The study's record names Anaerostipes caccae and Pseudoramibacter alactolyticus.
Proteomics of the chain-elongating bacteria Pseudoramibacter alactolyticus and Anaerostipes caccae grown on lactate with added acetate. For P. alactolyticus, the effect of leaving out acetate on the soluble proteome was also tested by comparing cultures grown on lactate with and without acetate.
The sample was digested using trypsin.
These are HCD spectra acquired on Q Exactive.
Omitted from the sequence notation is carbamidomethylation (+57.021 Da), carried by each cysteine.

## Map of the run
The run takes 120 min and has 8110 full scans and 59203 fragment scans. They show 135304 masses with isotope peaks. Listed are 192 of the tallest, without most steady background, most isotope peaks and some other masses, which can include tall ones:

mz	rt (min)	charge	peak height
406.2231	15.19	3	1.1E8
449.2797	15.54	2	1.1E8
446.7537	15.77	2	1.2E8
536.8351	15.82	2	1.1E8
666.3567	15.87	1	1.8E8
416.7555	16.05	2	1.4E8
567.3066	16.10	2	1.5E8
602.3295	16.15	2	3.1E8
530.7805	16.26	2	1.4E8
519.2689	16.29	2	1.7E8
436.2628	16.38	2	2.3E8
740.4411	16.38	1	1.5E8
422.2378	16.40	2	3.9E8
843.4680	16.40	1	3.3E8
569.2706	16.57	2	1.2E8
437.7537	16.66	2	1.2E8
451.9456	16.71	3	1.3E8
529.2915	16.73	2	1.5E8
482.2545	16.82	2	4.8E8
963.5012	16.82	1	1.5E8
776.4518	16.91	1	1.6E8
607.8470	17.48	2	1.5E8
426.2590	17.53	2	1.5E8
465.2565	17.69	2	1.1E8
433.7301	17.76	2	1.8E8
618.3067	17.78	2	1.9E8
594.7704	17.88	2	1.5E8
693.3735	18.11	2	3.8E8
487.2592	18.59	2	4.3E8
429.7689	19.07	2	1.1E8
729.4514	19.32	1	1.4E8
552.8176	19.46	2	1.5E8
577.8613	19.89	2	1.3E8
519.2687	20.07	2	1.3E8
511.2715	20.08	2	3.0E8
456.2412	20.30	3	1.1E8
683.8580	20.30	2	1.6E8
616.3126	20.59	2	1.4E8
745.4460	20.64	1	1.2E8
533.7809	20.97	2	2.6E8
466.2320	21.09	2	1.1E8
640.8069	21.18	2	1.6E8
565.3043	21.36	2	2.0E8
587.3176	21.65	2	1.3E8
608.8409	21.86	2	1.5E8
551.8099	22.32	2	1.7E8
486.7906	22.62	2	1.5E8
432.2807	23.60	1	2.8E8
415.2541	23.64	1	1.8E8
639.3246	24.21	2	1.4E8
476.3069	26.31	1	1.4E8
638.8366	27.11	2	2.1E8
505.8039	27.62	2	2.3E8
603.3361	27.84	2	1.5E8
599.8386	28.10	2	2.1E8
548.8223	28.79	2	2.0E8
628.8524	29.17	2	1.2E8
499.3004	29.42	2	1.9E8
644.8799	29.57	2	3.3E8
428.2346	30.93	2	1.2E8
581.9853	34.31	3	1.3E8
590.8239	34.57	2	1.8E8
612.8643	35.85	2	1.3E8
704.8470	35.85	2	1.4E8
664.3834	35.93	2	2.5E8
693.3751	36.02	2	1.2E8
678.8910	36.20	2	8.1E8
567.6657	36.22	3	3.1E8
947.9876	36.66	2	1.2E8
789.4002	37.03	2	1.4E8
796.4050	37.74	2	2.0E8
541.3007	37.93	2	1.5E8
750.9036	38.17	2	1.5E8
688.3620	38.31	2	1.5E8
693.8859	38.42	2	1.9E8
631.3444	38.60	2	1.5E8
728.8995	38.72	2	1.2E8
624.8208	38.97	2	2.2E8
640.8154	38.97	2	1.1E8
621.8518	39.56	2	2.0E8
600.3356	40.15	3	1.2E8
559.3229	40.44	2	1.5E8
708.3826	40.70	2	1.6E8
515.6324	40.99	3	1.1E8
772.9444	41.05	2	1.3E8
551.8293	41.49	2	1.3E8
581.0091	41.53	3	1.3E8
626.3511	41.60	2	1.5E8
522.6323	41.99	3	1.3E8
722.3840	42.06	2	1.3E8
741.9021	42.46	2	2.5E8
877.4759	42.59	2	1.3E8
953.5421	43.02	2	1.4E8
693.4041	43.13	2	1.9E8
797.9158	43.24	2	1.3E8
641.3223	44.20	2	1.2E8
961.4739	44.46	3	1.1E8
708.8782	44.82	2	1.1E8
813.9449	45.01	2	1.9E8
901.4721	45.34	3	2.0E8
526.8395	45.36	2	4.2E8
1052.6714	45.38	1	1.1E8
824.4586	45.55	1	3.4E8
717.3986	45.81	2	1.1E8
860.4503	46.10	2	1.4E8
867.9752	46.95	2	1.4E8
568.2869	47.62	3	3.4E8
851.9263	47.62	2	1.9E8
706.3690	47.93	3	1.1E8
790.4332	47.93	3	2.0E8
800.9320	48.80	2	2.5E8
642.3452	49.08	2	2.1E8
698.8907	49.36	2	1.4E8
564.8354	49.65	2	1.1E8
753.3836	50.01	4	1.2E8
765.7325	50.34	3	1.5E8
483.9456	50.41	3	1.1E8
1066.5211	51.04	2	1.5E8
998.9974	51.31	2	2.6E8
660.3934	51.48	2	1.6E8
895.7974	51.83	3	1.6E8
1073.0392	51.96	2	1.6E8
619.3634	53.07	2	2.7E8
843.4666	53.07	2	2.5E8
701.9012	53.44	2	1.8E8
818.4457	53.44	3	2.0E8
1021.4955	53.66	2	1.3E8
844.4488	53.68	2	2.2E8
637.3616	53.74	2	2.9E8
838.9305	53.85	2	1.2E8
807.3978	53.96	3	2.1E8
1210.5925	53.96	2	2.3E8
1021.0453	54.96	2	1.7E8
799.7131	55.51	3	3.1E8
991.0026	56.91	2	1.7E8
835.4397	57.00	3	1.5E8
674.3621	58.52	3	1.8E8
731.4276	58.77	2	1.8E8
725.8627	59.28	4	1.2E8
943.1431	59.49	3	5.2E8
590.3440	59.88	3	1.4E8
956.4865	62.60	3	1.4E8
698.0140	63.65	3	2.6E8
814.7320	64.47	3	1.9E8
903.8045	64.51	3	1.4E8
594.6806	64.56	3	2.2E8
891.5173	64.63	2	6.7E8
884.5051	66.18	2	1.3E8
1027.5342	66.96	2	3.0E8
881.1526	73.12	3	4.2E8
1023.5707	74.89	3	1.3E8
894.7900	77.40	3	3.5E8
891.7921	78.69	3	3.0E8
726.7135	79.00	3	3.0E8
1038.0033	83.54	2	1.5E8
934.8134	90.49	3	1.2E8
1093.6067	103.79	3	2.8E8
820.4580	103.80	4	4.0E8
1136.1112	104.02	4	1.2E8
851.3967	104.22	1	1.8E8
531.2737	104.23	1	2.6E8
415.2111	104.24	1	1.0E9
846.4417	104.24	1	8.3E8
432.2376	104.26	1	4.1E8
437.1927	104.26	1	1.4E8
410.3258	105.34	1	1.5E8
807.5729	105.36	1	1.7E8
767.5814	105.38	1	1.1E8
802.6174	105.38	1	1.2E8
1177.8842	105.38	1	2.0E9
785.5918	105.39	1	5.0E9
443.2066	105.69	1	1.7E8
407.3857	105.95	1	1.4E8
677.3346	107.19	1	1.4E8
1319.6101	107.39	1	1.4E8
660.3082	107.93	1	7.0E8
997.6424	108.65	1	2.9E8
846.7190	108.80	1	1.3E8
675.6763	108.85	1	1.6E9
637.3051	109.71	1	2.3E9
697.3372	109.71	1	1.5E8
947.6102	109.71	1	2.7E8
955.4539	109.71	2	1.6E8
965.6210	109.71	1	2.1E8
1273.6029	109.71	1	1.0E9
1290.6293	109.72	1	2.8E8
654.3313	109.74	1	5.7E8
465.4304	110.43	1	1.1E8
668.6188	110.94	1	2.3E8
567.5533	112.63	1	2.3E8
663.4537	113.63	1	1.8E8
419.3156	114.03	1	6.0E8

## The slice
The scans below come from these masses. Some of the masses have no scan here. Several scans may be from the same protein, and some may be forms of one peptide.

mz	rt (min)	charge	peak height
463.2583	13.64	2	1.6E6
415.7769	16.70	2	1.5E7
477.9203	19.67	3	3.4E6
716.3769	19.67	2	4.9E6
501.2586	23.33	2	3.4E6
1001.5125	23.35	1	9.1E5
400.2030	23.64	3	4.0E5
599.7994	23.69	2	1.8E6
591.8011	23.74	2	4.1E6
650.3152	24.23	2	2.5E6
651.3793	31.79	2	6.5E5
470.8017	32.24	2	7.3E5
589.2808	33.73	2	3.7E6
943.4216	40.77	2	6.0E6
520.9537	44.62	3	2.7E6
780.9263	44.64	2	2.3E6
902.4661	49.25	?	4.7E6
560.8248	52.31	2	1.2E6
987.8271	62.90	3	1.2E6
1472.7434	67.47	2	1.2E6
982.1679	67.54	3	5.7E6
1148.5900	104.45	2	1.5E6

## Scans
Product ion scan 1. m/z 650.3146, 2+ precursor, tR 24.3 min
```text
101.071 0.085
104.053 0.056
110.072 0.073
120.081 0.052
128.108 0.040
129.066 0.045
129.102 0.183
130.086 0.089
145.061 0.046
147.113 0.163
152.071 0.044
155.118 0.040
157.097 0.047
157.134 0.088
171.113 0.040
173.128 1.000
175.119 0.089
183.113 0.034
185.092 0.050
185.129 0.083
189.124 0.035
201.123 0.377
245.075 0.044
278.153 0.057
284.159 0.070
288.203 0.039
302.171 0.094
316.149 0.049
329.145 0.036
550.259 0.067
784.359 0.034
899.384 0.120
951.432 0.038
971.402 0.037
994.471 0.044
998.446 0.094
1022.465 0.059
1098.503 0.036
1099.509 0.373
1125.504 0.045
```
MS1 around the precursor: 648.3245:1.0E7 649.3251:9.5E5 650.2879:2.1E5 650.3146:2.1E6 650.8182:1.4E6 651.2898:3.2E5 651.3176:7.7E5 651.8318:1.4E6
Suggested sequence: no confident match

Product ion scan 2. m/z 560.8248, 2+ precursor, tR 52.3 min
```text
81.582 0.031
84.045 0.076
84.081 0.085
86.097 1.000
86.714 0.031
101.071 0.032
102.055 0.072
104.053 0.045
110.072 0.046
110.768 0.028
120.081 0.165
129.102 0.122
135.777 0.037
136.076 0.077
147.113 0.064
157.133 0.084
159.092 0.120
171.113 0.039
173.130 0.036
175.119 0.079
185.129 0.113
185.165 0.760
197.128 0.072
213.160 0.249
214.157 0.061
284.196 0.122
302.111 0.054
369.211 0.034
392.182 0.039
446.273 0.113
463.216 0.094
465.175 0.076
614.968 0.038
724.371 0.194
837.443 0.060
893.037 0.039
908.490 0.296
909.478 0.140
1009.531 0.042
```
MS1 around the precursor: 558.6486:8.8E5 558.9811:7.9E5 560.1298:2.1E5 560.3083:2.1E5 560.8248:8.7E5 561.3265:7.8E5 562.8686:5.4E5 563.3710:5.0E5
Suggested sequence: LVAIYDWLK
Confidence in the match: 0.98
Protein: Hydrolase, NUDIX family (HMP0721_1219, E6MGT6)
What each peak is: 84.081 [imm K-17]; 86.097 [imm L/I]; 129.102 [y1-18]; 136.076 [imm Y]; 147.113 [y1]; 157.133 [internal-AI-28]; 159.092 [imm W]; 171.113 [internal-VA]; 185.129 [internal-AI]; 185.165 [a2]; 213.160 [b2]; 284.196 [b3]; 302.111 [internal-DW]; 392.182 [internal-IYD]; 446.273 [y3]; 463.216 [internal-AIYD]; 465.175 [internal-YDW]; 724.371 [y5]; 837.443 [y6]; 908.490 [y7]

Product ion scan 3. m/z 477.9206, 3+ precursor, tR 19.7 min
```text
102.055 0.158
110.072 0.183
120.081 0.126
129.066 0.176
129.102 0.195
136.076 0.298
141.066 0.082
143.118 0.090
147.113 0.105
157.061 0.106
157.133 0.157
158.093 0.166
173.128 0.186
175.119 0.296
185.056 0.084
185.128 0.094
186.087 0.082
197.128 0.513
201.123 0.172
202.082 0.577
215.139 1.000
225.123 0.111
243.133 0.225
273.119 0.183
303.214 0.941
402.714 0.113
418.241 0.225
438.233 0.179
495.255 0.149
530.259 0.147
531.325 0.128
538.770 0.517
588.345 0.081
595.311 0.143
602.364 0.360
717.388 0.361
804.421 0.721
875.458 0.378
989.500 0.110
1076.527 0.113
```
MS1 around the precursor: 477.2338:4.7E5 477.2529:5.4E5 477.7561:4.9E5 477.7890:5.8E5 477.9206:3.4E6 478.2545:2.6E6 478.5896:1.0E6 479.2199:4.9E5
Suggested sequence: EIISNASDAIDKR
Confidence in the match: 0.99
Protein: Chaperone protein HtpG (htpG, E6MI20)
What each peak is: 102.055 [a1]; 157.133 [internal-AI-28]; 158.093 [y1-17]; 173.128 [internal-IS-28]; 175.119 [y1]; 185.128 [internal-AI]; 186.087 [internal-NA]; 201.123 [internal-IS]; 202.082 [internal-SN]; 215.139 [a2]; 225.123 [b2-18]; 243.133 [b2]; 273.119 [internal-SNA]; 303.214 [y2]; 402.714 [y7(2+)]; 418.241 [y3]; 438.233 [y8(2+)]; 495.255 [y9(2+)]; 530.259 [y10-17(2+)]; 531.325 [y4]; 538.770 [y10(2+)]; 595.311 [y11(2+)]; 602.364 [y5]; 717.388 [y6]; 804.421 [y7]; 875.458 [y8]; 989.500 [y9]; 1076.527 [y10]

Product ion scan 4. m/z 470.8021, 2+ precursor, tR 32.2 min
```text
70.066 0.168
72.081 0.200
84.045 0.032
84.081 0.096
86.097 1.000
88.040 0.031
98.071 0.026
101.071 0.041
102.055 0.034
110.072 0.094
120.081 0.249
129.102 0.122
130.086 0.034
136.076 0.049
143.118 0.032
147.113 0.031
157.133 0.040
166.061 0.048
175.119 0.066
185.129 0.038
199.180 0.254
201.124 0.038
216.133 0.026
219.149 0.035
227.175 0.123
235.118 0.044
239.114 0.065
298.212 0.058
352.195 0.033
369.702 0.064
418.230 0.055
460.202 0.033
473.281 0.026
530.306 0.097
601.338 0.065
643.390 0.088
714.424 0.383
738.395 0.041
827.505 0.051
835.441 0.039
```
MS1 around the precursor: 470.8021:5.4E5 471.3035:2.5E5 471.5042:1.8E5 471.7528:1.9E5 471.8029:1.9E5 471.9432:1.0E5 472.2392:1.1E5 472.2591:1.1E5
Suggested sequence: LLALNQLR
Confidence in the match: 0.99
Protein: Putative neutral zinc metallopeptidase (HMP0721_0770, E6MFI7)
What each peak is: 84.045 [imm Q-17]; 86.097 [imm L/I]; 101.071 [imm Q]; 157.133 [internal-LA-28]; 175.119 [y1]; 185.129 [internal-LA]; 199.180 [a2]; 227.175 [b2]; 298.212 [b3]; 530.306 [y4]; 643.390 [y5]; 714.424 [y6]; 827.505 [y7]

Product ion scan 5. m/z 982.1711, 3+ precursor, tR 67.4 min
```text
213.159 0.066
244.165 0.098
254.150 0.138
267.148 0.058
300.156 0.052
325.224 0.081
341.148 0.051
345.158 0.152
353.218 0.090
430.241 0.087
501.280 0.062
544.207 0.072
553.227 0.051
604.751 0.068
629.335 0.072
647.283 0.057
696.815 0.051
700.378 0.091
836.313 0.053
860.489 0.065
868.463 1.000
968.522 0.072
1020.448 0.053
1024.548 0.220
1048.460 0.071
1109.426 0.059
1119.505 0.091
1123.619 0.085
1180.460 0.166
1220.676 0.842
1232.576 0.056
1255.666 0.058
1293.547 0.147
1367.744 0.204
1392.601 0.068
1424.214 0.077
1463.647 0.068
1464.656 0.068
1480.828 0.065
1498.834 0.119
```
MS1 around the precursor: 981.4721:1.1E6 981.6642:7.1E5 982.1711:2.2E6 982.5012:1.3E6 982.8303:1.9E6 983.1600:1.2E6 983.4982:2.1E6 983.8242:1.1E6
Suggested sequence: ALCPEMADYELVAIFPVGVPAAGAAPASR selected as M+1
Confidence in the match: 0.99
Protein: Nitroreductase family protein (HMP0721_2220, E6MJN5)
What each peak is: 213.159 [internal-LV]; 254.150 [internal-PVG]; 345.158 [b3]; 353.218 [internal-PVGV]; 430.241 [y4]; 501.280 [y5]; 544.207 [internal-PEMAD]; 629.335 [y7]; 700.378 [y8]; 868.463 [y10]; 1024.548 [y12]; 1123.619 [y13]; 1180.460 [b10]; 1220.676 [y14]; 1293.547 [b11]; 1367.744 [y15]; 1392.601 [b12]; 1463.647 [b13]; 1464.656 [b13 13C]; 1480.828 [y16]

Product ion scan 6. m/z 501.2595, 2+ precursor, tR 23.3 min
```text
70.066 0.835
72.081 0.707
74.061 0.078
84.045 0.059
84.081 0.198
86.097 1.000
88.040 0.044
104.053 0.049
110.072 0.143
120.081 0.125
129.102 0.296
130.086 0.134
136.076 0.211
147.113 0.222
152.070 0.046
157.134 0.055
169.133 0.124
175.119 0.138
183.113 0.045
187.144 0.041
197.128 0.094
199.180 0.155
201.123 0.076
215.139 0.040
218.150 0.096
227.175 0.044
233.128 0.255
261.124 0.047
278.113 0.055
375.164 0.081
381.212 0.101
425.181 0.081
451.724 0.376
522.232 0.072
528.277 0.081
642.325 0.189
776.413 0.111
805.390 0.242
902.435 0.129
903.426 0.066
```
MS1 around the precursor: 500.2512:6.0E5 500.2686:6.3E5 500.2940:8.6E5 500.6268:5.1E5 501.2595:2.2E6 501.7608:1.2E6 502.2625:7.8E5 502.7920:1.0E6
Suggested sequence: VPYNFYAK
Confidence in the match: 0.99
Protein: Chaperone protein HtpG (htpG, E6MI20)
What each peak is: 70.066 [imm P]; 72.081 [imm V]; 84.081 [imm K-17]; 120.081 [imm F]; 129.102 [y1-18]; 130.086 [y1-17]; 136.076 [imm Y]; 147.113 [y1]; 169.133 [a2]; 197.128 [b2]; 201.123 [y2-17]; 218.150 [y2]; 233.128 [internal-PY-28]; 261.124 [internal-PY]; 278.113 [internal-YN]; 375.164 [internal-PYN]; 381.212 [y3]; 425.181 [internal-YNF]; 451.724 [y7(2+)]; 522.232 [internal-PYNF]; 528.277 [y4]; 642.325 [y5]; 805.390 [y6]; 902.435 [y7]

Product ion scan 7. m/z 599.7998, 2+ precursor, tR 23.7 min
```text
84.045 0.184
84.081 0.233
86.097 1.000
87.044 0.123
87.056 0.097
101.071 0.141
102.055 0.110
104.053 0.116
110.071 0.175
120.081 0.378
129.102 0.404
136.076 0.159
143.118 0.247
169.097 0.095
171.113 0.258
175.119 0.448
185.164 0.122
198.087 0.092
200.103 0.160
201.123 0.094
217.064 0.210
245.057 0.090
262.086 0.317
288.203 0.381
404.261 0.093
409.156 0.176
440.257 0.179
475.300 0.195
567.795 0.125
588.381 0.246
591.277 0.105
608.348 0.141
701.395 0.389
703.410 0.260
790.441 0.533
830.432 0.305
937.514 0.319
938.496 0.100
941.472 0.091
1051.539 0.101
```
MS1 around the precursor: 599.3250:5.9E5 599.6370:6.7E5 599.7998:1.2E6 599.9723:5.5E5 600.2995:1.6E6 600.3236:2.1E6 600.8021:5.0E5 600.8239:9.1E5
Suggested sequence: M[Oxidation]NFSDLATKR
Confidence in the match: 0.99
Protein: Nitroreductase family protein (HMP0721_2220, E6MJN5)
What each peak is: 84.081 [imm K-17]; 86.097 [imm L/I]; 87.056 [imm N]; 104.053 [imm M]; 120.081 [imm F]; 175.119 [y1]; 198.087 [b2-64]; 245.057 [b2-17]; 262.086 [b2]; 404.261 [y3]; 409.156 [b3]; 475.300 [y4]; 567.795 [p-64(2+)]; 588.381 [y5]; 703.410 [y6]; 790.441 [y7]; 937.514 [y8]

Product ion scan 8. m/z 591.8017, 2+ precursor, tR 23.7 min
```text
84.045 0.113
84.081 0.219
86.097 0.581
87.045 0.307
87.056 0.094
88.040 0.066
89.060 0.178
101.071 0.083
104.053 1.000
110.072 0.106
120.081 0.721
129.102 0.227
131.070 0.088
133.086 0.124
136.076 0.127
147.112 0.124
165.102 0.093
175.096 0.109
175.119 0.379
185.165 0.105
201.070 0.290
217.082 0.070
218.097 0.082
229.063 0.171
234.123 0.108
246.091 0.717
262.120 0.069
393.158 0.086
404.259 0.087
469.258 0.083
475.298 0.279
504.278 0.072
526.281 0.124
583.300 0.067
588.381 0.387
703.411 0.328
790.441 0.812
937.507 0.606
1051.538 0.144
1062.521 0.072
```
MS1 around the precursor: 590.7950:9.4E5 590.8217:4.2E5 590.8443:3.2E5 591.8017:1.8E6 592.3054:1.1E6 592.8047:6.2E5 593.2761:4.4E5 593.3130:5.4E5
Relative to scan 7, the neutral mass is about 16.00 Da lighter. The peaks in common include scan 7's y1, y3, y4, y5, y6, y7 and y8. Moved by the same mass: scan 7's b2 to 246.091, b3 to 393.158.
Suggested sequence: MNFSDLATKR
Confidence in the match: 0.99
Protein: Nitroreductase family protein (HMP0721_2220, E6MJN5)
What each peak is: 84.081 [imm K-17]; 86.097 [imm L/I]; 87.056 [imm N]; 88.040 [imm D]; 104.053 [imm M]; 120.081 [imm F]; 175.119 [y1]; 218.097 [a2]; 229.063 [b2-17]; 234.123 [internal-NF-28]; 246.091 [b2]; 262.120 [internal-NF]; 393.158 [b3]; 404.259 [y3]; 469.258 [y8(2+)]; 475.298 [y4]; 526.281 [y9(2+)]; 588.381 [y5]; 703.411 [y6]; 790.441 [y7]; 937.507 [y8]

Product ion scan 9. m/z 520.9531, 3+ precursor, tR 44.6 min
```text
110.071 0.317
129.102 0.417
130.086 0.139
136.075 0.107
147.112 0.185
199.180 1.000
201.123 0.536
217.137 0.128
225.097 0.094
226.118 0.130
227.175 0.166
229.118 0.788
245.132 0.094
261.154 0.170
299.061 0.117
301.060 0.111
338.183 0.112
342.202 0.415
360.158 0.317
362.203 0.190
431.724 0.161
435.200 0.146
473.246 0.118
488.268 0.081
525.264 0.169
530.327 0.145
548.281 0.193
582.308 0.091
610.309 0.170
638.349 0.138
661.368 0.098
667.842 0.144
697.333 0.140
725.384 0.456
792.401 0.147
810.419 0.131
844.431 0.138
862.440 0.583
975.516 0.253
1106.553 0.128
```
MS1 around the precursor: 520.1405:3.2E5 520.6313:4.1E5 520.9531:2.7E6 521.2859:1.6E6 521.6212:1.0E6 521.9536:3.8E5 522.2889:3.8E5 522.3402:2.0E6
Suggested sequence: LLDLMIHSIYTNK
Confidence in the match: 0.99
Protein: Chaperone protein HtpG (htpG, E6MI20)
What each peak is: 110.071 [imm H]; 129.102 [y1-18]; 130.086 [y1-17]; 136.075 [imm Y]; 147.112 [y1]; 199.180 [a2]; 201.123 [internal-SI]; 217.137 [internal-LM-28]; 225.097 [internal-HS]; 227.175 [b2]; 229.118 [internal-LD]; 245.132 [internal-LM]; 261.154 [y2]; 338.183 [internal-IHS]; 342.202 [b3]; 360.158 [internal-DLM]; 362.203 [y3]; 431.724 [y7(2+)]; 488.268 [y8(2+)]; 525.264 [y4]; 638.349 [y5]; 667.842 [y11(2+)]; 725.384 [y6]; 844.431 [y7-18]; 862.440 [y7]; 975.516 [y8]

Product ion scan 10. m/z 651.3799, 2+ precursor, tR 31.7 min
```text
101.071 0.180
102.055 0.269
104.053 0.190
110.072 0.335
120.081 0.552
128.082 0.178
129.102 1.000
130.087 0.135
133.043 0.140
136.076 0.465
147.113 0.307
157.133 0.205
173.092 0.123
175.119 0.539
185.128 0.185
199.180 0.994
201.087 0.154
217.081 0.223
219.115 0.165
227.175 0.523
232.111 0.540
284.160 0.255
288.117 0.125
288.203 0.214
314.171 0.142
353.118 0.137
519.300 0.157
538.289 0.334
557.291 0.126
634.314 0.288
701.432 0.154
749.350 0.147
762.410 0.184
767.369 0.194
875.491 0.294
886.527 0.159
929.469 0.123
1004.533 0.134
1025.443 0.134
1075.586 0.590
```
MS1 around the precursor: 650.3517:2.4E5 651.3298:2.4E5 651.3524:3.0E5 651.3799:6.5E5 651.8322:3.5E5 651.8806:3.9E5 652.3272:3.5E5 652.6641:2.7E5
Suggested sequence: IIAELKDMQLK
Confidence in the match: 0.99
Protein: Chaperone protein HtpG (htpG, E6MI20)
What each peak is: 101.071 [imm Q]; 102.055 [imm E]; 104.053 [imm M]; 129.102 [y1-18]; 130.087 [y1-17]; 147.113 [y1]; 199.180 [a2]; 227.175 [b2]; 519.300 [y4]; 538.289 [y9(2+)]; 634.314 [y5]; 762.410 [y6]; 875.491 [y7]; 1004.533 [y8]; 1075.586 [y9]

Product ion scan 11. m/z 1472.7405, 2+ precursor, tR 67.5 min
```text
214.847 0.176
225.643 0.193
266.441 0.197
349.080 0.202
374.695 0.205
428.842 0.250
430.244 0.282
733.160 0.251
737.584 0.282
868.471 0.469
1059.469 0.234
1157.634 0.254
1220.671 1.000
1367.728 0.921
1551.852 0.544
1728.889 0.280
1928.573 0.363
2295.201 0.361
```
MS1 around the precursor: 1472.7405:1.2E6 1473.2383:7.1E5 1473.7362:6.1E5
Suggested sequence: ALCPEMADYELVAIFPVGVPAAGAAPASR selected as M+1
Confidence in the match: 0.60
Protein: Nitroreductase family protein (HMP0721_2220, E6MJN5), if the peptide is right
What each peak is: 430.244 [y4]; 868.471 [y10]; 1220.671 [y14]; 1367.728 [y15]; 1551.852 [y17]

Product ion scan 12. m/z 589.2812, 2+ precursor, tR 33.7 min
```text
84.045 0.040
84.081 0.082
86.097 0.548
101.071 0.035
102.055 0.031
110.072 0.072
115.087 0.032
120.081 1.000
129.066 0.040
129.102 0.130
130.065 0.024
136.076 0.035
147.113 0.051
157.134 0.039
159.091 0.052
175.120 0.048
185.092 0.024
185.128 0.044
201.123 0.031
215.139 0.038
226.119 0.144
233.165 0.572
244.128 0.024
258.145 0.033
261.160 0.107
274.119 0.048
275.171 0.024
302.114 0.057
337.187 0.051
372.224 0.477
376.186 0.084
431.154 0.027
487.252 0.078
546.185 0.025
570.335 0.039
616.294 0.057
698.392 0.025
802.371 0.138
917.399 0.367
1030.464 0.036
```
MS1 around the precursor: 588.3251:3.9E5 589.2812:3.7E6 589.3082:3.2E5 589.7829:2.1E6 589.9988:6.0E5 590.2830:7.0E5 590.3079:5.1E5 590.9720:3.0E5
Suggested sequence: FLDWEDPQK
Confidence in the match: 0.99
Protein: Chaperone protein HtpG (htpG, E6MI20)
What each peak is: 84.045 [imm E-18]; 84.081 [imm K-17]; 86.097 [imm L/I]; 101.071 [imm Q]; 102.055 [imm E]; 120.081 [imm F]; 129.102 [y1-18]; 147.113 [y1]; 159.091 [imm W]; 226.119 [internal-PQ]; 233.165 [a2]; 244.128 [y4(2+)]; 258.145 [y2-17]; 261.160 [b2]; 274.119 [internal-DW-28]; 275.171 [y2]; 302.114 [internal-DW]; 372.224 [y3]; 376.186 [b3]; 431.154 [internal-DWE]; 487.252 [y4]; 546.185 [internal-DWED]; 616.294 [y5]; 802.371 [y6]; 917.399 [y7]

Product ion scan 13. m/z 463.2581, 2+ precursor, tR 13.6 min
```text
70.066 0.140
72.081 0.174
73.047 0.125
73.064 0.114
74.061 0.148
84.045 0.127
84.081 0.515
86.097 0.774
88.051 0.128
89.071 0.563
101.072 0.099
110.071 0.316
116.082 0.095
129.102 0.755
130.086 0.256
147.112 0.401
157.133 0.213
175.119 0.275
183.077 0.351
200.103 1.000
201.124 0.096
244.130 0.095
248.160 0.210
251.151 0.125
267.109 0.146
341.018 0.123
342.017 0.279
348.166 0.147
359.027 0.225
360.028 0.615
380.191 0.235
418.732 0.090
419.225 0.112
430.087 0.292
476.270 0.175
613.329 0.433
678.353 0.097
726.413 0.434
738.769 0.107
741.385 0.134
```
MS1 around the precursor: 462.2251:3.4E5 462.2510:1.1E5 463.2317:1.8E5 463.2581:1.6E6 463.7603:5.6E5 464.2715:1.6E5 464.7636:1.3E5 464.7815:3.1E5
Suggested sequence: AQIHEVTK
Confidence in the match: 0.99
Protein: Nitroreductase family protein (HMP0721_2220, E6MJN5)
What each peak is: 72.081 [imm V]; 74.061 [imm T]; 84.045 [imm E-18]; 84.081 [imm K-17]; 86.097 [imm L/I]; 101.072 [imm Q]; 110.071 [imm H]; 129.102 [y1-18]; 130.086 [y1-17]; 147.112 [y1]; 183.077 [b2-17]; 200.103 [b2]; 201.124 [internal-VT]; 248.160 [y2]; 251.151 [internal-IH]; 267.109 [internal-HE]; 380.191 [internal-IHE]; 418.732 [y7-18(2+)]; 419.225 [y7-17(2+)]; 476.270 [y4]; 613.329 [y5]; 678.353 [b6]; 726.413 [y6]

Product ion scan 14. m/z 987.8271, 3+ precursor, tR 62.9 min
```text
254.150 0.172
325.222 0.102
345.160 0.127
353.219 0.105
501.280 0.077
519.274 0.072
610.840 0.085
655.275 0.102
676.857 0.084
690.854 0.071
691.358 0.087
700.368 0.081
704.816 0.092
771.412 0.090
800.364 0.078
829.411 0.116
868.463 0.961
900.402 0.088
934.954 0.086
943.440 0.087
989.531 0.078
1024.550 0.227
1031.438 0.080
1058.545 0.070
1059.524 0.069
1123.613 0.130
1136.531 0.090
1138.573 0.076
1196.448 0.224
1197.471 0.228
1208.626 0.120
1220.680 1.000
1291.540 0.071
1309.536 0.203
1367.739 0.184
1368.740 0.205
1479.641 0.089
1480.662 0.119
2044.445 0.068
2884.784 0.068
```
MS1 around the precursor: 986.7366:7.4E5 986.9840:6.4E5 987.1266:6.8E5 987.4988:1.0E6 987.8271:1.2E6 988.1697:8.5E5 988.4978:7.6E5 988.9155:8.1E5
Suggested sequence: ALCPEM[Oxidation]ADYELVAIFPVGVPAAGAAPASR selected as M+2
Confidence in the match: 0.80
Other candidates: ALCP[Oxidation]EMADYELVAIFPVGVPAAGAAPASR selected as M+2 (0.10)
Protein: Nitroreductase family protein (HMP0721_2220, E6MJN5)
What each peak is for the leading candidate: 254.150 [internal-PVG]; 345.160 [b3]; 353.219 [internal-PVGV]; 501.280 [y5]; 610.840 [y14(2+)]; 700.368 [y8]; 771.412 [y9]; 868.463 [y10]; 1024.550 [y12]; 1123.613 [y13]; 1196.448 [b10]; 1220.680 [y14]; 1291.540 [b11-18]; 1309.536 [b11]; 1367.739 [y15]; 1368.740 [y15 13C]; 1479.641 [b13]

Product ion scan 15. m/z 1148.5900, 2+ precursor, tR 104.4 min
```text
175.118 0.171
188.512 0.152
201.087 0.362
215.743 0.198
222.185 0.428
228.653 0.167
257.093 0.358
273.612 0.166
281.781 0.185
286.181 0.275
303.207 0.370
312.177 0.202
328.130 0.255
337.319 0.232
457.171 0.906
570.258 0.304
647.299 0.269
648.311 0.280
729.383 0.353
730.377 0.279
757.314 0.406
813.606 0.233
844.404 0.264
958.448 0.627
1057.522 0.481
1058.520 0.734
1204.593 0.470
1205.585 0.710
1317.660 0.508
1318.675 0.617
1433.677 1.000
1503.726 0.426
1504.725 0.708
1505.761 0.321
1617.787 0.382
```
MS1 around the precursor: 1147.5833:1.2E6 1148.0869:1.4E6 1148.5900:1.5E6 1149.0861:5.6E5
Suggested sequence: no reliable match

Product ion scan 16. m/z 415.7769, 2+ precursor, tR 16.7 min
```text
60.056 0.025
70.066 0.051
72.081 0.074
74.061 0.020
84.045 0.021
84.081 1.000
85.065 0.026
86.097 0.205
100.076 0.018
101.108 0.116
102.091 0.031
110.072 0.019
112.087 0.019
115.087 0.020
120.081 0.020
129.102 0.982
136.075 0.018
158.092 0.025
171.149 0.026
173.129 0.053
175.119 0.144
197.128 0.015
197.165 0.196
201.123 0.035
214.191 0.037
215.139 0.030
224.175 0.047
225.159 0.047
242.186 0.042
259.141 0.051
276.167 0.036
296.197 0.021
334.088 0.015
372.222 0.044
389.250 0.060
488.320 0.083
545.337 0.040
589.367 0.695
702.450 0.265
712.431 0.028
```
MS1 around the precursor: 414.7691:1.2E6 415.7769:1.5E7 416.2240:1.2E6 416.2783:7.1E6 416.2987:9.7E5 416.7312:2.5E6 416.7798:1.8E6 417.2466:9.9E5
Suggested sequence: KITVLTR
Confidence in the match: 0.99
Protein: Chaperone protein HtpG (htpG, E6MI20)
What each peak is: 72.081 [imm V]; 74.061 [imm T]; 84.081 [imm K-17]; 86.097 [imm L/I]; 101.108 [a1]; 112.087 [imm R-17]; 158.092 [y1-17]; 173.129 [internal-TV-28]; 175.119 [y1]; 197.128 [internal-IT-18]; 201.123 [internal-TV]; 214.191 [a2]; 215.139 [internal-IT]; 224.175 [b2-18]; 225.159 [b2-17]; 242.186 [b2]; 259.141 [y2-17]; 276.167 [y2]; 372.222 [y3-17]; 389.250 [y3]; 488.320 [y4]; 589.367 [y5]; 702.450 [y6]

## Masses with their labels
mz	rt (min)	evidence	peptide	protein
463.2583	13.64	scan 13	AQIHEVTK	Nitroreductase family protein (E6MJN5)
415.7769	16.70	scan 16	KITVLTR	htpG
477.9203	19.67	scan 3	EIISNASDAIDKR	htpG
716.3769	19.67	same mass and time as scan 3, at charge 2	EIISNASDAIDKR	htpG
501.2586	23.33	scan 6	VPYNFYAK	htpG
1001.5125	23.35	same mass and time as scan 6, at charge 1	VPYNFYAK	htpG
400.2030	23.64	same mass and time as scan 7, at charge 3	M[Oxidation]NFSDLATKR	Nitroreductase family protein (E6MJN5)
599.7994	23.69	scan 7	M[Oxidation]NFSDLATKR	Nitroreductase family protein (E6MJN5)
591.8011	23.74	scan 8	MNFSDLATKR	Nitroreductase family protein (E6MJN5)
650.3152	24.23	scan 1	unassigned	-
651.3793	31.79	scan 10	IIAELKDMQLK	htpG
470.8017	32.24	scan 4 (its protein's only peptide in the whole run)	LLALNQLR	Putative neutral zinc metallopeptidase (E6MFI7) (rests on one peptide)
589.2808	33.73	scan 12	FLDWEDPQK	htpG
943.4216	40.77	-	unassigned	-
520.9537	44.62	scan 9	LLDLMIHSIYTNK	htpG
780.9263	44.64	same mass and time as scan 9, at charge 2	LLDLMIHSIYTNK	htpG
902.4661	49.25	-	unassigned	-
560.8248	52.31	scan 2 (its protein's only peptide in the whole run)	LVAIYDWLK	Hydrolase, NUDIX family (E6MGT6) (rests on one peptide)
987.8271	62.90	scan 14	ALCPEM[Oxidation]ADYELVAIFPVGVPAAGAAPASR selected as M+2 (site uncertain)	Nitroreductase family protein (E6MJN5)
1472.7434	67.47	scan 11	ALCPEMADYELVAIFPVGVPAAGAAPASR selected as M+1 (uncertain)	Nitroreductase family protein (E6MJN5), if the peptide is right
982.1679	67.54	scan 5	ALCPEMADYELVAIFPVGVPAAGAAPASR selected as M+1	Nitroreductase family protein (E6MJN5)
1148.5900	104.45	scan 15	unassigned	-

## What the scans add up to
- Scans 3, 6, 9, 10, 12 and 16: 6 peptides of Chaperone protein HtpG (htpG, E6MI20). These scans cover residues 13-25, 31-43, 134-140, 271-279, 301-308 and 373-383 of its 646 residues.
- Scans 5, 7, 8, 13 and 14: 3 peptides of Nitroreductase family protein (HMP0721_2220, E6MJN5). These scans cover residues 6-15, 62-69 and 132-160 of its 174 residues. Scan 11 may belong here too.